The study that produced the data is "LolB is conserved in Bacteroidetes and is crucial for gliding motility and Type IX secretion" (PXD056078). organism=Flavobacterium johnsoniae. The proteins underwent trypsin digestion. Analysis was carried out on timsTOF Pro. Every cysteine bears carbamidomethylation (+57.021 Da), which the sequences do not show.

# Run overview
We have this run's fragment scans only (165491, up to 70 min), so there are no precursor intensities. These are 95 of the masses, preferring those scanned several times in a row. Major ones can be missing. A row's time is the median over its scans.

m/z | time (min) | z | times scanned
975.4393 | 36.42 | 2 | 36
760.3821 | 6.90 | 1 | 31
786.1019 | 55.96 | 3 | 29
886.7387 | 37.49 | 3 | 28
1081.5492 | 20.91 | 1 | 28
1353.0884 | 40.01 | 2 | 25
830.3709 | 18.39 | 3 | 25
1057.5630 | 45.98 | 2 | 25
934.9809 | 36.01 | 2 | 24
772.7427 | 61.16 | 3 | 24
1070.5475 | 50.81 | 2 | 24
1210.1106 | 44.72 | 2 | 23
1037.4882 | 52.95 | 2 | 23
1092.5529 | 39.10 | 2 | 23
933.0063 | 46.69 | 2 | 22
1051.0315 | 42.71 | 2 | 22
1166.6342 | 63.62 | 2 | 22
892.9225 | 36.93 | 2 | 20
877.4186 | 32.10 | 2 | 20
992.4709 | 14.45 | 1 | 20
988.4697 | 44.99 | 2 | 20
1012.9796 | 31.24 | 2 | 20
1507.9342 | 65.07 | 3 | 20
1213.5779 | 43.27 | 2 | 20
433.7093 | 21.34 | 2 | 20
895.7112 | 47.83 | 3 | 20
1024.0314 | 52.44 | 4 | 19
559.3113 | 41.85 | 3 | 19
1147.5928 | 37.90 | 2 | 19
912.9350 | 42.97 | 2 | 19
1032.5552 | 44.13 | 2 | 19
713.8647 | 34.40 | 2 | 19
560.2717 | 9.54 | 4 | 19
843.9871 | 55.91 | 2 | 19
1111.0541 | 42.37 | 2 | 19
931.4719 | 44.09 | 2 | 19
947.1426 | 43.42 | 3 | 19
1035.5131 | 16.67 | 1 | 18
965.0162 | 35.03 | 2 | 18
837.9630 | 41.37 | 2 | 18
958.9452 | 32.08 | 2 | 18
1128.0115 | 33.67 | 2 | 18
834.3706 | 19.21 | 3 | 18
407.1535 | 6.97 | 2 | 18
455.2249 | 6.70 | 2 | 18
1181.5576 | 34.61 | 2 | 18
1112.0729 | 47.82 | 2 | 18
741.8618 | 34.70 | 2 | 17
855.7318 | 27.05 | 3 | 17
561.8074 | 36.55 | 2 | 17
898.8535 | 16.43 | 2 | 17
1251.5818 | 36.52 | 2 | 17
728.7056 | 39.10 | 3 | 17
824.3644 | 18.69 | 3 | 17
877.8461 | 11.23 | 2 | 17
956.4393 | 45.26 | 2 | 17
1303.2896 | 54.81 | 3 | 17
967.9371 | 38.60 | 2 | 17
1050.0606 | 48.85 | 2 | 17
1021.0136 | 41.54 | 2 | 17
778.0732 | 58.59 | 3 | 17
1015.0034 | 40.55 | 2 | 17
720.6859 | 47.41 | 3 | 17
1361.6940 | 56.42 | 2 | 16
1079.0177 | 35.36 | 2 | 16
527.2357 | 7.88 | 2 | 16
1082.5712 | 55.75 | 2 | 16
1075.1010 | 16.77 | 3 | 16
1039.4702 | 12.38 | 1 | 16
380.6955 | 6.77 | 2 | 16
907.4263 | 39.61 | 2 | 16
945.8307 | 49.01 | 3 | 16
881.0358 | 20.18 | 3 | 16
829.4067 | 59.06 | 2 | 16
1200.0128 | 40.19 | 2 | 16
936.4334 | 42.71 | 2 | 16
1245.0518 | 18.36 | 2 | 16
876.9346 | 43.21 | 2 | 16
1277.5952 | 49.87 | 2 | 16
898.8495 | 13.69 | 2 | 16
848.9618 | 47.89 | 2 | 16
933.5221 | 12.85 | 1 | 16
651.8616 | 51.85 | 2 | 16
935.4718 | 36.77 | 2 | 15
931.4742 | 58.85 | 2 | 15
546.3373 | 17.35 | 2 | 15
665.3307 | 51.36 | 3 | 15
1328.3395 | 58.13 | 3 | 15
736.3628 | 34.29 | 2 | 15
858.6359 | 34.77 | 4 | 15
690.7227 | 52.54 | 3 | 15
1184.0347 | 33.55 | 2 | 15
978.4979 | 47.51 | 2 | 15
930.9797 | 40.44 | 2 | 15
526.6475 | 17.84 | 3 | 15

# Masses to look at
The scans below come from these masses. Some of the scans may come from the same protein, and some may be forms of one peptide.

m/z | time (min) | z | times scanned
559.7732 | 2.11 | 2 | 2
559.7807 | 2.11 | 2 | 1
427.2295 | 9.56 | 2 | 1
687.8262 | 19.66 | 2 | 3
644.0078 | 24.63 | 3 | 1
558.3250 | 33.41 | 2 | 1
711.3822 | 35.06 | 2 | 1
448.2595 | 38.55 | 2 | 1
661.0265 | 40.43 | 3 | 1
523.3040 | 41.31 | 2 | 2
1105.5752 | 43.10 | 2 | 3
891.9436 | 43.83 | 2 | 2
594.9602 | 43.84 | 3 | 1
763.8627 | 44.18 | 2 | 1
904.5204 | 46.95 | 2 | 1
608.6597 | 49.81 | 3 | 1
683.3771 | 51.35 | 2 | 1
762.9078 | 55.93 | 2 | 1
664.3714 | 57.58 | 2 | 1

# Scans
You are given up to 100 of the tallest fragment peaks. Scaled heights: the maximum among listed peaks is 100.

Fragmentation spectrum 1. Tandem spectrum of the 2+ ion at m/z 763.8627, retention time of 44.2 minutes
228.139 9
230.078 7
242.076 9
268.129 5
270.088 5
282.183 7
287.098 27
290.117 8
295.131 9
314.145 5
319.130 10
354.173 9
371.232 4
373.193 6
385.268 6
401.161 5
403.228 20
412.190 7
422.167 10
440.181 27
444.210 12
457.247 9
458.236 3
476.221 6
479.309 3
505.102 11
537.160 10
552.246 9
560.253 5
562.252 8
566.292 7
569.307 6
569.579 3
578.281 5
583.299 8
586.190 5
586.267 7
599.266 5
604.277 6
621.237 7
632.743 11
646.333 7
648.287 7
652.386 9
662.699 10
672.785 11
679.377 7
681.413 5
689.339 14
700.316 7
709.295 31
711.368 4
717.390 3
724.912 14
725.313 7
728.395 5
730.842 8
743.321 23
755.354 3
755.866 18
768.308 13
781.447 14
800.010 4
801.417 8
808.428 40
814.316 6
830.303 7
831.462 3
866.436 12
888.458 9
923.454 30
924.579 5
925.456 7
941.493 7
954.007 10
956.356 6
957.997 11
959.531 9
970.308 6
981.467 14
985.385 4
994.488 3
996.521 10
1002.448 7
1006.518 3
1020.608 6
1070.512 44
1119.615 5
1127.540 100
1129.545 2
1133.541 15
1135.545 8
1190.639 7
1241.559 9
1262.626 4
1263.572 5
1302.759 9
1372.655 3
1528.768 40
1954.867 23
Explained peaks: 1127.540 y(9) | 1070.512 y(8) | 808.428 y(6) | 923.454 y(7) | 287.098 b(3) | 440.181 b(5)-NH3 | 403.228 y(3) | 230.078 b(2) | 586.267 b(6)-H2O | 566.292 y(4) | 679.377 y(5) | 604.277 b(6) | 755.354 precursor-NH3++
Candidate: DNGIGFDEIYLDR (0.99)
From: histidine kinase (SAMN05444388_104229, A0A1M5MNC3)

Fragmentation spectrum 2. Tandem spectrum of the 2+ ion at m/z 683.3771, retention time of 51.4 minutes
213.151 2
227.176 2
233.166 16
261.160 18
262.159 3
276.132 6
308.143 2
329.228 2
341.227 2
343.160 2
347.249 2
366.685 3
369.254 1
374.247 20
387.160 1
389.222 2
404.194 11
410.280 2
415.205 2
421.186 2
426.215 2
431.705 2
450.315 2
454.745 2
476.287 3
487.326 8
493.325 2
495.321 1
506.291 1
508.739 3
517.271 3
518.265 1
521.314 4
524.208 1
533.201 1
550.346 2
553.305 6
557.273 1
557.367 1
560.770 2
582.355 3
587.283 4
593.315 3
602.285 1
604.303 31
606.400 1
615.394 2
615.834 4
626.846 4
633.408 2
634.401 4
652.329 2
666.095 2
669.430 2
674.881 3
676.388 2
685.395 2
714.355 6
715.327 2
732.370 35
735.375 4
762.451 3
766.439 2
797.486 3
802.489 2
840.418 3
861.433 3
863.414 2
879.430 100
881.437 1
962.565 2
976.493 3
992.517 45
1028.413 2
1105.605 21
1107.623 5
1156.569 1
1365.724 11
Explained peaks: 879.430 y(7) | 992.517 y(8) | 732.370 y(6) | 604.303 y(5) | 1105.605 y(9) | 374.247 b(3) | 261.160 b(2) | 233.166 a(2) | 404.194 y(3) | 487.326 b(4) | 714.355 y(6)-H2O | 276.132 int. FQ | 553.305 y(9)++ | 634.401 b(5) | 521.314 int. FIIF | 626.846 y(10)++ | 587.283 y(5)-NH3 | 762.451 b(6) | 517.271 y(4) | 861.433 y(7)-H2O | 366.685 y(6)++ | 389.222 int. IFQ | 227.176 int. II | 431.705 y(7)-NH3++ | 343.160 int. LND | 715.327 y(6)-NH3 | 962.565 b(8) | 606.400 a(5) | 387.160 y(3)-NH3
Candidate: IFIIFQSLNDR (0.99)
From: histidine kinase (SAMN05444388_104229, A0A1M5MNC3)

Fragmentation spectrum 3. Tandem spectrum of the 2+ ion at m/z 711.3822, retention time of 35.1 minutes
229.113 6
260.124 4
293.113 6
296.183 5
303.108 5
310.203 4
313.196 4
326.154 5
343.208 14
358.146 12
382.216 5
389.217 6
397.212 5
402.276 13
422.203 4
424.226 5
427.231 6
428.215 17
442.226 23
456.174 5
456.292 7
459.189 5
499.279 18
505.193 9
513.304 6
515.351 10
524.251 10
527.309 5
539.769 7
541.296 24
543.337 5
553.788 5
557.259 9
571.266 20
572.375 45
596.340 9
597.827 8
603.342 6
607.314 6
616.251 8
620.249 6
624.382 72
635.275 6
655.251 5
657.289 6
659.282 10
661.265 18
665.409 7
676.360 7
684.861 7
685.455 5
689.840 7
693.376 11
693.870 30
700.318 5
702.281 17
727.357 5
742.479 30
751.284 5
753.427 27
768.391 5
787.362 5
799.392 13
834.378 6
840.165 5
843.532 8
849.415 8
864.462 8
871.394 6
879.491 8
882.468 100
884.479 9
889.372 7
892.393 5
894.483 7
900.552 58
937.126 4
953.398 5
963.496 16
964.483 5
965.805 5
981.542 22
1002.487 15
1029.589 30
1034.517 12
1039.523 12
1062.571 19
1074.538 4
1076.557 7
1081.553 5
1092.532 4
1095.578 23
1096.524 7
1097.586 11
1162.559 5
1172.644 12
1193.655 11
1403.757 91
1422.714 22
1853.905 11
Explained peaks: 900.552 y(10) | 572.375 y(6) | 1029.589 y(11) | 742.479 y(8) | 1002.487 b(10)-H2O | 402.276 y(4) | 515.351 y(5) | 505.193 b(4)-NH3 | 843.532 y(9) | 685.455 y(7)
Candidate: QTYEGTGIGLAIAK (0.99)
From: histidine kinase (SAMN05444388_104229, A0A1M5MNC3)
Likely interfering peptide: IDVNVEEPALAPR, charge 2, m/z 711.88; its peaks: 343.208 y(3) | 442.226 b(4) | 456.292 y(4) | 541.296 b(5) | 624.382 y(6) | 753.427 y(7) | 882.468 y(8) | 1095.578 y(10)

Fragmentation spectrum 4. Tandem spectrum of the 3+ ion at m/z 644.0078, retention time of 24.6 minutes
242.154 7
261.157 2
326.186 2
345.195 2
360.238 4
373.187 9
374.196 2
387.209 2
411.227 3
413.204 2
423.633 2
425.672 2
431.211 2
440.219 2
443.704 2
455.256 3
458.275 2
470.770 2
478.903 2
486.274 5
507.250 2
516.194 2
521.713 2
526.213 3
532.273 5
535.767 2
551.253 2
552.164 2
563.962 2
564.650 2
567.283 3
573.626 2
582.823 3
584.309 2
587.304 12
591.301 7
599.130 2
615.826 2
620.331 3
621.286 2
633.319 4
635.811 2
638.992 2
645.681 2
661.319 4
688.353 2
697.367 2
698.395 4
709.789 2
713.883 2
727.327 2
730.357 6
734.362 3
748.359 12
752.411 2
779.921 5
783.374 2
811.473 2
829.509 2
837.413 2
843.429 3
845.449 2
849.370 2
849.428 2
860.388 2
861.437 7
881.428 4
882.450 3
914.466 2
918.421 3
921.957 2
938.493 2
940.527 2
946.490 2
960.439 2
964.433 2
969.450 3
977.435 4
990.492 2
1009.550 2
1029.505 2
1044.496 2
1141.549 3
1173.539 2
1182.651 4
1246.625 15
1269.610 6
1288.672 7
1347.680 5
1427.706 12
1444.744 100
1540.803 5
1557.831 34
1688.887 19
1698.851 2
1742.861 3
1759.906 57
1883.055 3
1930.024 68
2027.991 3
Explained peaks: 1444.744 y(13) | 1759.906 y(16) | 1557.831 y(14) | 1688.887 y(15) | 1246.625 y(11) | 587.304 y(16)+++ | 748.359 y(7) | 1427.706 y(13)-NH3 | 373.187 b(4) | 861.437 y(8) | 242.154 b(3) | 730.357 y(7)-H2O | 1540.803 y(14)-NH3 | 486.274 b(5) | 1347.680 y(12) | 661.319 y(6) | 1182.651 b(11) | 360.238 y(3) | 582.823 b(11)-H2O++ | 620.331 y(17)+++ | 1742.861 y(16)-NH3 | 843.429 y(8)-H2O | 1698.851 b(16) | 345.195 a(4) | 990.492 y(9) | 940.527 b(9) | 470.770 b(9)++ | 551.253 y(10)-NH3++
Candidate: AVAMLPTKQELSEGDKGR (0.99)
From: RagB/SusD domain protein (Fjoh_4433, A5FBI4)

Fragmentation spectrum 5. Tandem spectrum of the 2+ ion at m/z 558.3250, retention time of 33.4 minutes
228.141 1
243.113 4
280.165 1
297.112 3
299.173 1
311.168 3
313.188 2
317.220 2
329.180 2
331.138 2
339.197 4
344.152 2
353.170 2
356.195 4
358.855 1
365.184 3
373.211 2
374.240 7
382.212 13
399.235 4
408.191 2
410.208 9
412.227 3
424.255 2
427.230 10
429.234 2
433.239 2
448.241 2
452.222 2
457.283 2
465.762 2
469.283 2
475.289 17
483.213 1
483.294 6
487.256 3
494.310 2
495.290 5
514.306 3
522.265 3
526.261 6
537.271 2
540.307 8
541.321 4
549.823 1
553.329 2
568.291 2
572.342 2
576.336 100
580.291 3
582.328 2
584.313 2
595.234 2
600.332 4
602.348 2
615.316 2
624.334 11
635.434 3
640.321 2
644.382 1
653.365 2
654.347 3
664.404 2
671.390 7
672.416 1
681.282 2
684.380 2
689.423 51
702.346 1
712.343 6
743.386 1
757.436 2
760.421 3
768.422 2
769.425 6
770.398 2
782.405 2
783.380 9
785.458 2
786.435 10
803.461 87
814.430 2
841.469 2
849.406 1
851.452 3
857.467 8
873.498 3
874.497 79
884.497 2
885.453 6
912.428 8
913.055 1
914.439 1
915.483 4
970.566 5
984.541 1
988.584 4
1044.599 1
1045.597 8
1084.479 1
Explained peaks: 576.336 y(6) | 803.461 y(8) | 874.497 y(9) | 689.423 y(7) | 475.289 y(5) | 624.334 b(7)-NH3 | 427.230 b(5) | 786.435 y(8)-NH3 | 410.208 b(5)-NH3 | 540.307 b(6) | 857.467 y(9)-NH3 | 374.240 y(4) | 970.566 y(10)-NH3 | 399.235 a(5) | 356.195 int. GLAN | 785.458 y(8)-H2O | 317.220 y(3) | 457.283 y(5)-H2O | 782.405 b(9)-NH3 | 329.180 int. NIT | 313.188 b(4) | 373.211 int. ITTG | 429.234 y(9)-NH3++ | 299.173 int. LAN | 1044.599 y(11)
Candidate: AGLANITTGLGK (0.99)
From: RagB/SusD domain protein (Fjoh_4433, A5FBI4)

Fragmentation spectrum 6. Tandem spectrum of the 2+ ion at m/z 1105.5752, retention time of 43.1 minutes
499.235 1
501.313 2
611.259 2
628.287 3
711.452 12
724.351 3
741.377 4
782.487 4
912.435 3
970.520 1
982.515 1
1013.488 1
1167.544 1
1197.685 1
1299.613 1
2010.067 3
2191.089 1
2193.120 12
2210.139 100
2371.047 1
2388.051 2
Explained peaks: 2210.139 precursor | 711.452 y(6) | 782.487 y(7) | 741.377 b(7) | 628.287 b(6) | 2010.067 y(19) | 724.351 b(7)-NH3 | 912.435 b(9) | 501.313 y(4) | 611.259 b(6)-NH3 | 1299.613 b(13) | 1013.488 b(10)
Candidate: AEALNELGNTSQAEAPLNLVR (0.90)
From: RagB/SusD domain protein (Fjoh_4433, A5FBI4)

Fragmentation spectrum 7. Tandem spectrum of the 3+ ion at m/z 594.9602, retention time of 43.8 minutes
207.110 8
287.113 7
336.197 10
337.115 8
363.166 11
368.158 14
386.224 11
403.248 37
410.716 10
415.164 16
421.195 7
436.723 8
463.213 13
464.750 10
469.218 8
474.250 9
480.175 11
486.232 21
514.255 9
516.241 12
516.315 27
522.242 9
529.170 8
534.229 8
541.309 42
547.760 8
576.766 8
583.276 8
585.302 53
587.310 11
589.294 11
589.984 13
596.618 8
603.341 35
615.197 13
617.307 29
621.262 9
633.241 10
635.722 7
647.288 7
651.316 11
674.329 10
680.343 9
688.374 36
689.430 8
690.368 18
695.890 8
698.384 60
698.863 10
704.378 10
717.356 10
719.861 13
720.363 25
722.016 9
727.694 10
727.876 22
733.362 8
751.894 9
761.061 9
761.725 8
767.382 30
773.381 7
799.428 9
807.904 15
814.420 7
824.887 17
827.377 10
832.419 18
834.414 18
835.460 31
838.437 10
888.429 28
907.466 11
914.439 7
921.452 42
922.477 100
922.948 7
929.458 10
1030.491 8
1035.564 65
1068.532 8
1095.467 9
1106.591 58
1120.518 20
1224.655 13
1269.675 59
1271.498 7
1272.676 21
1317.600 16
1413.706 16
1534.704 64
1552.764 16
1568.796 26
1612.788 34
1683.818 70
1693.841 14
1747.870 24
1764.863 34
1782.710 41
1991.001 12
Explained peaks: 922.477 y(8) | 1683.818 y(15) | 1035.564 y(9) | 1269.675 y(11) | 1106.591 y(10) | 541.309 y(5) | 688.374 y(6) | 835.460 y(7) | 1568.796 y(14) | 727.876 y(13)++ | 690.368 y(12)-H2O++ | 368.158 b(4)-H2O | 363.166 int. QYA | 589.294 precursor-NH3+++
Candidate: VDNGQYALSFFHSIGK (0.90)
From: RagB/SusD domain protein (Fjoh_4433, A5FBI4)

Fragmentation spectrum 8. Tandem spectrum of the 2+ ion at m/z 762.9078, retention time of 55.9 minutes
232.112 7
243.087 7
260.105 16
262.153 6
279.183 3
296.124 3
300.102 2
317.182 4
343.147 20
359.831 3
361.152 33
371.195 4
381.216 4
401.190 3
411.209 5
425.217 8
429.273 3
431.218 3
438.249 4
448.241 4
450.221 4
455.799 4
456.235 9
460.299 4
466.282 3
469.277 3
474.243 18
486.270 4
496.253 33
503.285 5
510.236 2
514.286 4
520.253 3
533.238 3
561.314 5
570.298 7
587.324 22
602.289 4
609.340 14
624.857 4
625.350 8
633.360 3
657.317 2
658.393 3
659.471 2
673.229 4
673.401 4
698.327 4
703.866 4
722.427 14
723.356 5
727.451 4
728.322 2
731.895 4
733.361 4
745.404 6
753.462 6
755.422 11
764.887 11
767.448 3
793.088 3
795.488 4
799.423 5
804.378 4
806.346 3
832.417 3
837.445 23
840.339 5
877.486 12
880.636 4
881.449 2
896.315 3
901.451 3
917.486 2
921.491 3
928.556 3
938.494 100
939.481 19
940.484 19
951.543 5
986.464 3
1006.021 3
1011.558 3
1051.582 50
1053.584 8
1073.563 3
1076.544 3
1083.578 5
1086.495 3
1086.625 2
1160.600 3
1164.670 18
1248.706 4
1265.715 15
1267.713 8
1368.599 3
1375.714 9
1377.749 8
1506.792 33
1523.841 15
Explained peaks: 938.494 y(8) | 1051.582 y(9) | 361.152 b(3) | 496.253 y(4) | 837.445 y(7) | 587.324 b(5) | 343.147 b(3)-H2O | 1164.670 y(10) | 474.243 b(4) | 260.105 b(2) | 1265.715 y(11) | 609.340 y(5) | 722.427 y(6) | 456.235 b(4)-H2O | 425.217 y(3) | 232.112 a(2) | 570.298 b(5)-NH3 | 262.153 y(2) | 1083.578 b(10)-NH3 | 624.857 y(11)-NH3++ | 1248.706 y(11)-NH3 | 429.273 int. TLIT | 633.360 y(11)++ | 1011.558 b(9)-H2O
Candidate: MQTLITDLLAYSR (0.99)
From: histidine kinase (SAMN05444388_104229, A0A1M5MNC3)

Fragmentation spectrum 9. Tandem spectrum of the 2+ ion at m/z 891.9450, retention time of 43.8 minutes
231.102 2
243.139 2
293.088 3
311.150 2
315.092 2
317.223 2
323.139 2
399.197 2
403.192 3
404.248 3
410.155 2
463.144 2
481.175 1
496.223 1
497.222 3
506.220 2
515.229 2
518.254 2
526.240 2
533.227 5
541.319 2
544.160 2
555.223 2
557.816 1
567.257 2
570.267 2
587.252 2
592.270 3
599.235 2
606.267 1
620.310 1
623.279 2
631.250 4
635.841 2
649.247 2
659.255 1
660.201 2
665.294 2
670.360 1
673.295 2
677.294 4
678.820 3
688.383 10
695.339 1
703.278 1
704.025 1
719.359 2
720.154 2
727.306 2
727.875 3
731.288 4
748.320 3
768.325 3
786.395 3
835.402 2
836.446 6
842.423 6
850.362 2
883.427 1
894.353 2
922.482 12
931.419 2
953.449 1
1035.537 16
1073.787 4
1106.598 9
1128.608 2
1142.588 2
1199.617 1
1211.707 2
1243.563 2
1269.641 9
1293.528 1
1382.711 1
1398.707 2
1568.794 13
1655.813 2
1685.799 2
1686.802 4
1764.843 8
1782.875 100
Same neutral mass as scan 7, in a different charge state and at about the same time. The peaks in common include that scan's y(5), y(6), y(8), y(10), y(13)++ and y(14).
Explained peaks: 1568.794 y(14) | 922.482 y(8) | 688.383 y(6) | 1269.641 y(11) | 1106.598 y(10) | 842.423 y(15)++ | 677.294 b(6) | 731.288 b(7)-NH3 | 748.320 b(7) | 404.248 y(4) | 727.875 y(13)++ | 317.223 y(3) | 719.359 y(13)-NH3++ | 541.319 y(5) | 931.419 b(9)-NH3 | 883.427 precursor-NH3++ | 496.223 b(5)-H2O | 670.360 y(6)-H2O
Candidate: VDNGQYALSFFHSIGK (0.99)
From: RagB/SusD domain protein (Fjoh_4433, A5FBI4)

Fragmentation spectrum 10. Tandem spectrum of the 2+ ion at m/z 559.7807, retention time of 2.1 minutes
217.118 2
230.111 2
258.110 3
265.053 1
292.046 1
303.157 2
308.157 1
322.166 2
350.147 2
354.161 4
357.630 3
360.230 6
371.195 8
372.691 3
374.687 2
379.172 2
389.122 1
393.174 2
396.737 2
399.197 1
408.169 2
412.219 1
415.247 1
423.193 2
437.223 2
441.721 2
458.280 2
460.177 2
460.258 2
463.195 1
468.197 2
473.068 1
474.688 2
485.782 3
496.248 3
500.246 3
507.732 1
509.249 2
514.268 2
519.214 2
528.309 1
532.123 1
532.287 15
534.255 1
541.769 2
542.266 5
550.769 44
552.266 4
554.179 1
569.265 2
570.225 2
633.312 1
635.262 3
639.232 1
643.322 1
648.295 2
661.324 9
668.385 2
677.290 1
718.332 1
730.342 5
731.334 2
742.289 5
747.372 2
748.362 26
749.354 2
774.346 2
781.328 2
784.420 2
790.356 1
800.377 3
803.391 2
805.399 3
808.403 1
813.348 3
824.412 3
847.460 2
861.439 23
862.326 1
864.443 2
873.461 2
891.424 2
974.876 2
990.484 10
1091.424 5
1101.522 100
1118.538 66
Against scan 4, this peptide measures about 811.45 Da lighter. Recurring here: that scan's y(3), y(6), y(7), y(8) and y(9). Shifted by that mass: scan 4's b(11) to 371.195 (b(3) here).
Explained peaks: 550.769 precursor-H2O++ | 748.362 y(7) | 861.439 y(8) | 532.287 y(5) | 990.484 y(9) | 661.324 y(6) | 371.195 b(3) | 360.230 y(3) | 742.289 b(7)-NH3 | 730.342 y(7)-H2O | 354.161 b(3)-NH3 | 258.110 b(2) | 374.687 y(7)++ | 230.111 a(2) | 569.265 b(5)-H2O | 322.166 y(6)-H2O++ | 514.268 y(5)-H2O | 731.334 y(7)-NH3 | 643.322 y(6)-H2O
Candidate: QELSEGDKGR (0.99)
From: RagB/SusD domain protein (Fjoh_4433, A5FBI4)

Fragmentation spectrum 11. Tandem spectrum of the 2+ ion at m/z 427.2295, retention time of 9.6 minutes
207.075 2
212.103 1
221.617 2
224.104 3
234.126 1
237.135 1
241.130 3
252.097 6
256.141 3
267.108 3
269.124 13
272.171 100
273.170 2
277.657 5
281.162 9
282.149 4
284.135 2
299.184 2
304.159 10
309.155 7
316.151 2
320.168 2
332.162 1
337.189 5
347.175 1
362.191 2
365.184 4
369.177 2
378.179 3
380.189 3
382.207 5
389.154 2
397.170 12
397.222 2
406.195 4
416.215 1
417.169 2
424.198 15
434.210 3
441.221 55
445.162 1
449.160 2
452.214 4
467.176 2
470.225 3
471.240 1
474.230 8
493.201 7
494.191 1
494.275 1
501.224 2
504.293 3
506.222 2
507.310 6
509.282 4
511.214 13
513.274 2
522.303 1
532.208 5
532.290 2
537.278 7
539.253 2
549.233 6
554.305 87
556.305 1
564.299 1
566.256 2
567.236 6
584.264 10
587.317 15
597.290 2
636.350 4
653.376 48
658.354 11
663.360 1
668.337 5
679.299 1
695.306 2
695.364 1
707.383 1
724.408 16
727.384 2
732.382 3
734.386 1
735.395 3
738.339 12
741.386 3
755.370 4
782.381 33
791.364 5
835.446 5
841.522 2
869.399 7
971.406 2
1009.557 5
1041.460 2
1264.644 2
Explained peaks: 554.305 y(4) | 441.221 y(3) | 653.376 y(5) | 724.408 y(6) | 424.198 y(3)-NH3 | 304.159 y(2) | 537.278 y(4)-NH3 | 277.657 y(4)++ | 636.350 y(5)-NH3 | 282.149 b(3)-H2O | 532.290 b(5)-H2O | 707.383 y(6)-NH3
Candidate: EAVLHER (0.99)
From: RagB/SusD domain protein (Fjoh_4433, A5FBI4)

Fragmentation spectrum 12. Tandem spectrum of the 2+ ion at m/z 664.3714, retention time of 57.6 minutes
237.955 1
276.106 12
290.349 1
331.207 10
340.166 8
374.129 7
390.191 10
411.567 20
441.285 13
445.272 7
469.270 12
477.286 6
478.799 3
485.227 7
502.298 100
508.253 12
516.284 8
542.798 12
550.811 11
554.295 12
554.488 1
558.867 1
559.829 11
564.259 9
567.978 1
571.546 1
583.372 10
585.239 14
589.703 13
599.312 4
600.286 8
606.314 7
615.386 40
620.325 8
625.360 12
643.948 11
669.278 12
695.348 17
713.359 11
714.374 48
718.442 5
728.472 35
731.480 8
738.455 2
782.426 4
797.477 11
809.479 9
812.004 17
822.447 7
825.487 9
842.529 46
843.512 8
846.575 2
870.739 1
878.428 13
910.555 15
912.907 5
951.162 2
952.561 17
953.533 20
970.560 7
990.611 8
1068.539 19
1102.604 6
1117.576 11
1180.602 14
Explained peaks: 502.298 y(5) | 615.386 y(6) | 728.472 y(7) | 953.533 y(9)-NH3 | 1068.539 b(10) | 695.348 b(6)-H2O | 550.811 y(10)-NH3++ | 713.359 b(6) | 825.487 y(8)-NH3 | 340.166 b(3)-H2O | 600.286 b(5) | 445.272 y(4) | 970.560 y(9)
Candidate: [Gln->pyro-Glu]-QVFQNLIGNALK (0.99)
From: histidine kinase (SAMN05444388_104229, A0A1M5MNC3)

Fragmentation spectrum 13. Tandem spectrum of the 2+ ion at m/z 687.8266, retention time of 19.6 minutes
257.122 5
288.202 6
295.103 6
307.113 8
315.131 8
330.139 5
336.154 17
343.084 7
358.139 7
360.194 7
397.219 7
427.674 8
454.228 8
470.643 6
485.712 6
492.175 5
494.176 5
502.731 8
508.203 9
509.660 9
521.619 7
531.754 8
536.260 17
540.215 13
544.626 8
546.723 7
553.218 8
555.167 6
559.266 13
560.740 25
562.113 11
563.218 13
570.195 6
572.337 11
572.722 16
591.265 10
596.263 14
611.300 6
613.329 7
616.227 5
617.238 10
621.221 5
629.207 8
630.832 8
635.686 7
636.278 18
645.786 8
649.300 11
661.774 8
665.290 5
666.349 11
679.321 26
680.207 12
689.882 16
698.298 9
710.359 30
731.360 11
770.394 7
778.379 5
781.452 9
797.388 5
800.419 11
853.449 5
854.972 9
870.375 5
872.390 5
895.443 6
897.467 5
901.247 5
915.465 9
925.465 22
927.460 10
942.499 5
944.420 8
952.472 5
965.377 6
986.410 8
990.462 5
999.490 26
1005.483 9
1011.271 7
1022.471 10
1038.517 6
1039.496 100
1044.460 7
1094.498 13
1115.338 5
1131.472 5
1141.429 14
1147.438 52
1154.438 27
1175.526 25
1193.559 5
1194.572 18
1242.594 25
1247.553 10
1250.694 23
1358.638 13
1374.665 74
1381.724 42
Explained peaks: 1039.496 b(9) | 710.359 b(6) | 679.321 precursor-NH3++ | 1242.594 y(11)-NH3 | 925.465 b(8) | 336.154 y(3) | 1022.471 b(9)-NH3 | 454.228 b(8)-H2O++ | 778.379 y(7) | 330.139 int. SQN | 1193.559 b(11) | 665.290 y(6) | 797.388 b(7)
Candidate: DRNPNLSQNPGY (0.99)
From: RagB/SusD domain protein (Fjoh_4433, A5FBI4)

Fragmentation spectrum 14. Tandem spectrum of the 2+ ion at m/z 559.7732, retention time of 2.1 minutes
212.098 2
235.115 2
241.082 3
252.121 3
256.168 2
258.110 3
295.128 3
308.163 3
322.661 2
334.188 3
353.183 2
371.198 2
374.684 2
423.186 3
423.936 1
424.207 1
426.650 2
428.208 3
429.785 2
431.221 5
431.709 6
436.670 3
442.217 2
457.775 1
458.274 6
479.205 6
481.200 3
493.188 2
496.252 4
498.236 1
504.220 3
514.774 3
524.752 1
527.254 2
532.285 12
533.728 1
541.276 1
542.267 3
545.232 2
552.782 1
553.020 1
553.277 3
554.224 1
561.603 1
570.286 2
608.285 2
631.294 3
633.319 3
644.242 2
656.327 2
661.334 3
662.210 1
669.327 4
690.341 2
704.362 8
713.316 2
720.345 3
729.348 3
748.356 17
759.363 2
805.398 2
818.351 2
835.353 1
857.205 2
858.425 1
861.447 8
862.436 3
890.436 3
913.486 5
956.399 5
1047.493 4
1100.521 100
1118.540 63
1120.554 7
Same precursor as scan 10 and at about the same time. Shared peaks include that scan's b(2), b(3), y(5), y(6), y(7), y(7)++ and y(8).
Explained peaks: 748.356 y(7) | 532.285 y(5) | 861.447 y(8) | 431.221 y(8)++ | 661.334 y(6) | 258.110 b(2) | 241.082 b(2)-NH3 | 374.684 y(7)++ | 371.198 b(3) | 353.183 b(3)-H2O
Candidate: QELSEGDKGR (0.90)
From: RagB/SusD domain protein (Fjoh_4433, A5FBI4)

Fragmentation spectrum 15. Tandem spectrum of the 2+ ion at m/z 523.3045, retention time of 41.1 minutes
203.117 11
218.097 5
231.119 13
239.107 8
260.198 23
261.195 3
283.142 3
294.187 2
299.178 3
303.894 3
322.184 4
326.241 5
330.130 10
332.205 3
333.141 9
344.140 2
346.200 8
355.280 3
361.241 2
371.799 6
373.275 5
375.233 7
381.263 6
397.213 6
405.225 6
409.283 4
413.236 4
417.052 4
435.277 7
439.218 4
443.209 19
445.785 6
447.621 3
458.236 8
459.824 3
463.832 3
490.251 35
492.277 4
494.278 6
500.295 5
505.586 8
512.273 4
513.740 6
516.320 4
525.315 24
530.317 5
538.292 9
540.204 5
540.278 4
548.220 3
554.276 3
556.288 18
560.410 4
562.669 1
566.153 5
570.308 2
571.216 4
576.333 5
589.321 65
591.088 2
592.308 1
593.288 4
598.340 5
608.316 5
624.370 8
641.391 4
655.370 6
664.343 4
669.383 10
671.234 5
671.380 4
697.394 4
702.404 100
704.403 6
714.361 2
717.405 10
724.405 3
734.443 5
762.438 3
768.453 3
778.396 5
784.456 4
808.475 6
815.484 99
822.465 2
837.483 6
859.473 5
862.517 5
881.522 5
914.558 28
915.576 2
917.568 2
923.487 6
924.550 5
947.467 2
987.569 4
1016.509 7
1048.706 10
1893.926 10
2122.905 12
Explained peaks: 702.404 y(6) | 815.484 y(7) | 589.321 y(5) | 490.251 y(4) | 914.558 y(8) | 260.198 y(2) | 231.119 b(2) | 330.130 int. VDD | 671.380 b(6)
Candidate: MVLIVDDIK (0.99)
From: histidine kinase (SAMN05444388_104229, A0A1M5MNC3)

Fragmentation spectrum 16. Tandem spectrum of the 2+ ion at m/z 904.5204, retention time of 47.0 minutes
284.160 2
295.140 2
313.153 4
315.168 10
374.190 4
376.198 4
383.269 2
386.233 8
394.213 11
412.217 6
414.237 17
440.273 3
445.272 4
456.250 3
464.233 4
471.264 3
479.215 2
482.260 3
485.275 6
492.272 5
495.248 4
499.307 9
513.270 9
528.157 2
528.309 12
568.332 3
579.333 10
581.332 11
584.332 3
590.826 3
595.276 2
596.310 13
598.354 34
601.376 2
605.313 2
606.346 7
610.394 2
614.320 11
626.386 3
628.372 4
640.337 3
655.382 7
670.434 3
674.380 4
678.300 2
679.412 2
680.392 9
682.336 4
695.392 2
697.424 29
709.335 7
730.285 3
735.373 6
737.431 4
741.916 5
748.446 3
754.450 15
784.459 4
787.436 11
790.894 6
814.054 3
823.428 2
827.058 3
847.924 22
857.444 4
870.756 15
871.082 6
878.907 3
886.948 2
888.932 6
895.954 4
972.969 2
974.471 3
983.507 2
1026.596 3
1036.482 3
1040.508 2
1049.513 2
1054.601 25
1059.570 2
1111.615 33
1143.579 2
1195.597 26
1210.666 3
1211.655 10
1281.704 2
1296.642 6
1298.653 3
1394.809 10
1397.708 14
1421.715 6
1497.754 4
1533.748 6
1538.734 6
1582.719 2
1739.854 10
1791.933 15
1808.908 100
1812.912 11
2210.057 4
Explained peaks: 598.354 b(6) | 1111.615 y(11) | 697.424 b(7) | 1054.601 y(10) | 414.237 b(4) | 754.450 b(8) | 787.436 y(7) | 581.332 b(6)-NH3 | 1394.809 y(14) | 315.168 b(3) | 680.392 b(7)-NH3 | 655.382 y(6)-H2O | 737.431 b(8)-NH3 | 445.272 y(4) | 1210.666 y(12) | 456.250 int. LNID | 679.412 b(7)-H2O | 1281.704 y(13) | 383.269 int. VLAV
Candidate: SNIVLAVGPGLNIDQAVK (0.90)
From: RagB/SusD domain protein (Fjoh_4433, A5FBI4)
Likely interfering peptide: NPTVTTPEFLFTNAEK, charge 2, m/z 904.96; its peaks: 313.153 b(3) | 513.270 b(5) | 614.320 b(6) | 1195.597 y(10) | 1397.708 y(12)

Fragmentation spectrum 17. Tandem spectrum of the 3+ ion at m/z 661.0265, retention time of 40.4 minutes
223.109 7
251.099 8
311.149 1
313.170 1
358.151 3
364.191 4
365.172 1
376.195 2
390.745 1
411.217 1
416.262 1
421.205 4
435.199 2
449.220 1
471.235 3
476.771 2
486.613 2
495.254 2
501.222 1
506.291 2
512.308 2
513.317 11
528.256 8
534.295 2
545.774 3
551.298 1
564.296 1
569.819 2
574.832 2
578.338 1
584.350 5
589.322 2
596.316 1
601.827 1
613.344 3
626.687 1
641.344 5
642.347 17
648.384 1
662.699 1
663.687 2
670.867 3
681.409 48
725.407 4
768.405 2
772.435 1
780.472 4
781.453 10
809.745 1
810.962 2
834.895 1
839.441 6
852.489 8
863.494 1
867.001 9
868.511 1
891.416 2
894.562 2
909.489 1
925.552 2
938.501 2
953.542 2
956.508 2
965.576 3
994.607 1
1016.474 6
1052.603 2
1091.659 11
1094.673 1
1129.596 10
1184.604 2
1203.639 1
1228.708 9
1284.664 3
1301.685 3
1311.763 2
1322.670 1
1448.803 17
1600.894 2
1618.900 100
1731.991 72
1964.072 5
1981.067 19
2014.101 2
Explained peaks: 1448.803 y(12)-NH3 | 642.347 y(5) | 1129.596 b(10) | 852.489 y(7) | 839.441 b(15)++ | 1016.474 b(9) | 965.576 y(8) | 1311.763 y(11)-NH3 | 938.501 y(16)-H2O++ | 1322.670 b(12)-NH3 | 313.170 y(5)-NH3++
Candidate: SNADQHHLLLPIPQIER (0.90)
From: RagB/SusD domain protein (Fjoh_4433, A5FBI4)

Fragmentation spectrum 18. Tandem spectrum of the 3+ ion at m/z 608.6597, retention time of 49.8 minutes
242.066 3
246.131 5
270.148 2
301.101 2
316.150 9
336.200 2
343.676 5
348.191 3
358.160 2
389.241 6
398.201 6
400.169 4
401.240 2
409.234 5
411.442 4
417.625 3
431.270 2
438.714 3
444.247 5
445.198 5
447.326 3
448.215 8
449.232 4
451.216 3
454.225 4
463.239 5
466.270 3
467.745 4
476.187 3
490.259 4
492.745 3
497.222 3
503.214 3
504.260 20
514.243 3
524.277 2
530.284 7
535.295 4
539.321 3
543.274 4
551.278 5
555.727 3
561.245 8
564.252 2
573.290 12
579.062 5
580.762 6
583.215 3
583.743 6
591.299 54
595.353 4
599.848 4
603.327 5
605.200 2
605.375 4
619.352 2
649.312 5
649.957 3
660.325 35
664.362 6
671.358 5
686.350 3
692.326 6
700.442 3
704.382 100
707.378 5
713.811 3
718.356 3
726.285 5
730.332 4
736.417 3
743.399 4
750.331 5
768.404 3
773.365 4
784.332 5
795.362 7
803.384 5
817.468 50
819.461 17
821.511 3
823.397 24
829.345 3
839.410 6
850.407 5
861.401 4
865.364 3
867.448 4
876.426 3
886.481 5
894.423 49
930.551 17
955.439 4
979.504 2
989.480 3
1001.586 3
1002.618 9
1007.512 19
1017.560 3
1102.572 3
Explained peaks: 704.382 y(6) | 591.299 y(5) | 817.468 y(7) | 894.423 b(8) | 660.325 b(6) | 823.397 b(7) | 504.260 y(4) | 1007.512 b(9) | 930.551 y(8) | 573.290 y(5)-H2O | 316.150 int. LSD | 561.245 b(5) | 389.241 y(3) | 409.234 y(7)++ | 718.356 b(13)++ | 438.714 b(8)-H2O++ | 1001.586 y(9) | 876.426 b(8)-H2O | 348.191 int. YAL | 989.480 b(9)-H2O | 1102.572 b(10)-H2O | 358.160 int. DLE | 979.504 a(9)
Candidate: TSKDEVYALILSDLEK (0.99)
From: RagB/SusD domain protein (Fjoh_4433, A5FBI4)

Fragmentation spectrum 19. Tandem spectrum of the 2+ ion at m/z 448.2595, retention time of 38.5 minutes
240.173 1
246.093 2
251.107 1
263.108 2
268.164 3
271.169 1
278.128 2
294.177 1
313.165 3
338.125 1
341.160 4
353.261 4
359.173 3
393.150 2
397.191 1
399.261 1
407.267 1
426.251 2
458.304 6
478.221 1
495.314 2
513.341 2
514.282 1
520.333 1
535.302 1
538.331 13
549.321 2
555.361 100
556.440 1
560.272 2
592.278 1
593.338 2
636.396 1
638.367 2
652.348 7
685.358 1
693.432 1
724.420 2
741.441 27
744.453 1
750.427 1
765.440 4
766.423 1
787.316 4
Explained peaks: 555.361 y(5) | 741.441 y(6) | 538.331 y(5)-NH3 | 458.304 y(4) | 341.160 b(3) | 268.164 int. PGI | 313.165 a(3) | 724.420 y(6)-NH3
Candidate: GPWPGILR (0.90)
From: RagB/SusD domain protein (Fjoh_4433, A5FBI4)

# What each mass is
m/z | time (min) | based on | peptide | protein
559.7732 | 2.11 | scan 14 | QELSEGDKGR | RagB/SusD domain protein (A5FBI4)
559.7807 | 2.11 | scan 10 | QELSEGDKGR | RagB/SusD domain protein (A5FBI4)
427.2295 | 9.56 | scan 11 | EAVLHER | RagB/SusD domain protein (A5FBI4)
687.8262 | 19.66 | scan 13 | DRNPNLSQNPGY | RagB/SusD domain protein (A5FBI4)
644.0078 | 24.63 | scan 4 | AVAMLPTKQELSEGDKGR | RagB/SusD domain protein (A5FBI4)
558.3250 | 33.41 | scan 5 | AGLANITTGLGK | RagB/SusD domain protein (A5FBI4)
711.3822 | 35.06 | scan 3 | QTYEGTGIGLAIAK | histidine kinase (A0A1M5MNC3)
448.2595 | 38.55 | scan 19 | GPWPGILR | RagB/SusD domain protein (A5FBI4)
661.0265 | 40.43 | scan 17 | SNADQHHLLLPIPQIER | RagB/SusD domain protein (A5FBI4)
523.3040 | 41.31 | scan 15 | MVLIVDDIK | histidine kinase (A0A1M5MNC3)
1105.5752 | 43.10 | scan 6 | AEALNELGNTSQAEAPLNLVR | RagB/SusD domain protein (A5FBI4)
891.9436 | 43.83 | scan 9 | VDNGQYALSFFHSIGK | RagB/SusD domain protein (A5FBI4)
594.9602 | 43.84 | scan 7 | VDNGQYALSFFHSIGK | RagB/SusD domain protein (A5FBI4)
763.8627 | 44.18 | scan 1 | DNGIGFDEIYLDR | histidine kinase (A0A1M5MNC3)
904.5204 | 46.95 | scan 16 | SNIVLAVGPGLNIDQAVK | RagB/SusD domain protein (A5FBI4)
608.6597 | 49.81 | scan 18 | TSKDEVYALILSDLEK | RagB/SusD domain protein (A5FBI4)
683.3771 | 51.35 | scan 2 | IFIIFQSLNDR | histidine kinase (A0A1M5MNC3)
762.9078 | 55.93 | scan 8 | MQTLITDLLAYSR | histidine kinase (A0A1M5MNC3)
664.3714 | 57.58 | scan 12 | [Gln->pyro-Glu]-QVFQNLIGNALK | histidine kinase (A0A1M5MNC3)

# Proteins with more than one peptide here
- Scans 1, 2, 3, 8, 12 and 15: 6 peptides of histidine kinase (SAMN05444388_104229, A0A1M5MNC3). These scans cover residues 1-9, 223-235, 286-297 and 336-373 of its 405 residues.
- Scans 4, 5, 6, 7, 9, 10, 11, 13, 14, 16, 17, 18 and 19: 11 peptides of RagB/SusD domain protein (Fjoh_4433, A5FBI4). These scans cover residues 111-136, 179-212, 388-408, 411-422, 427-433 and 450-494 of its 494 residues.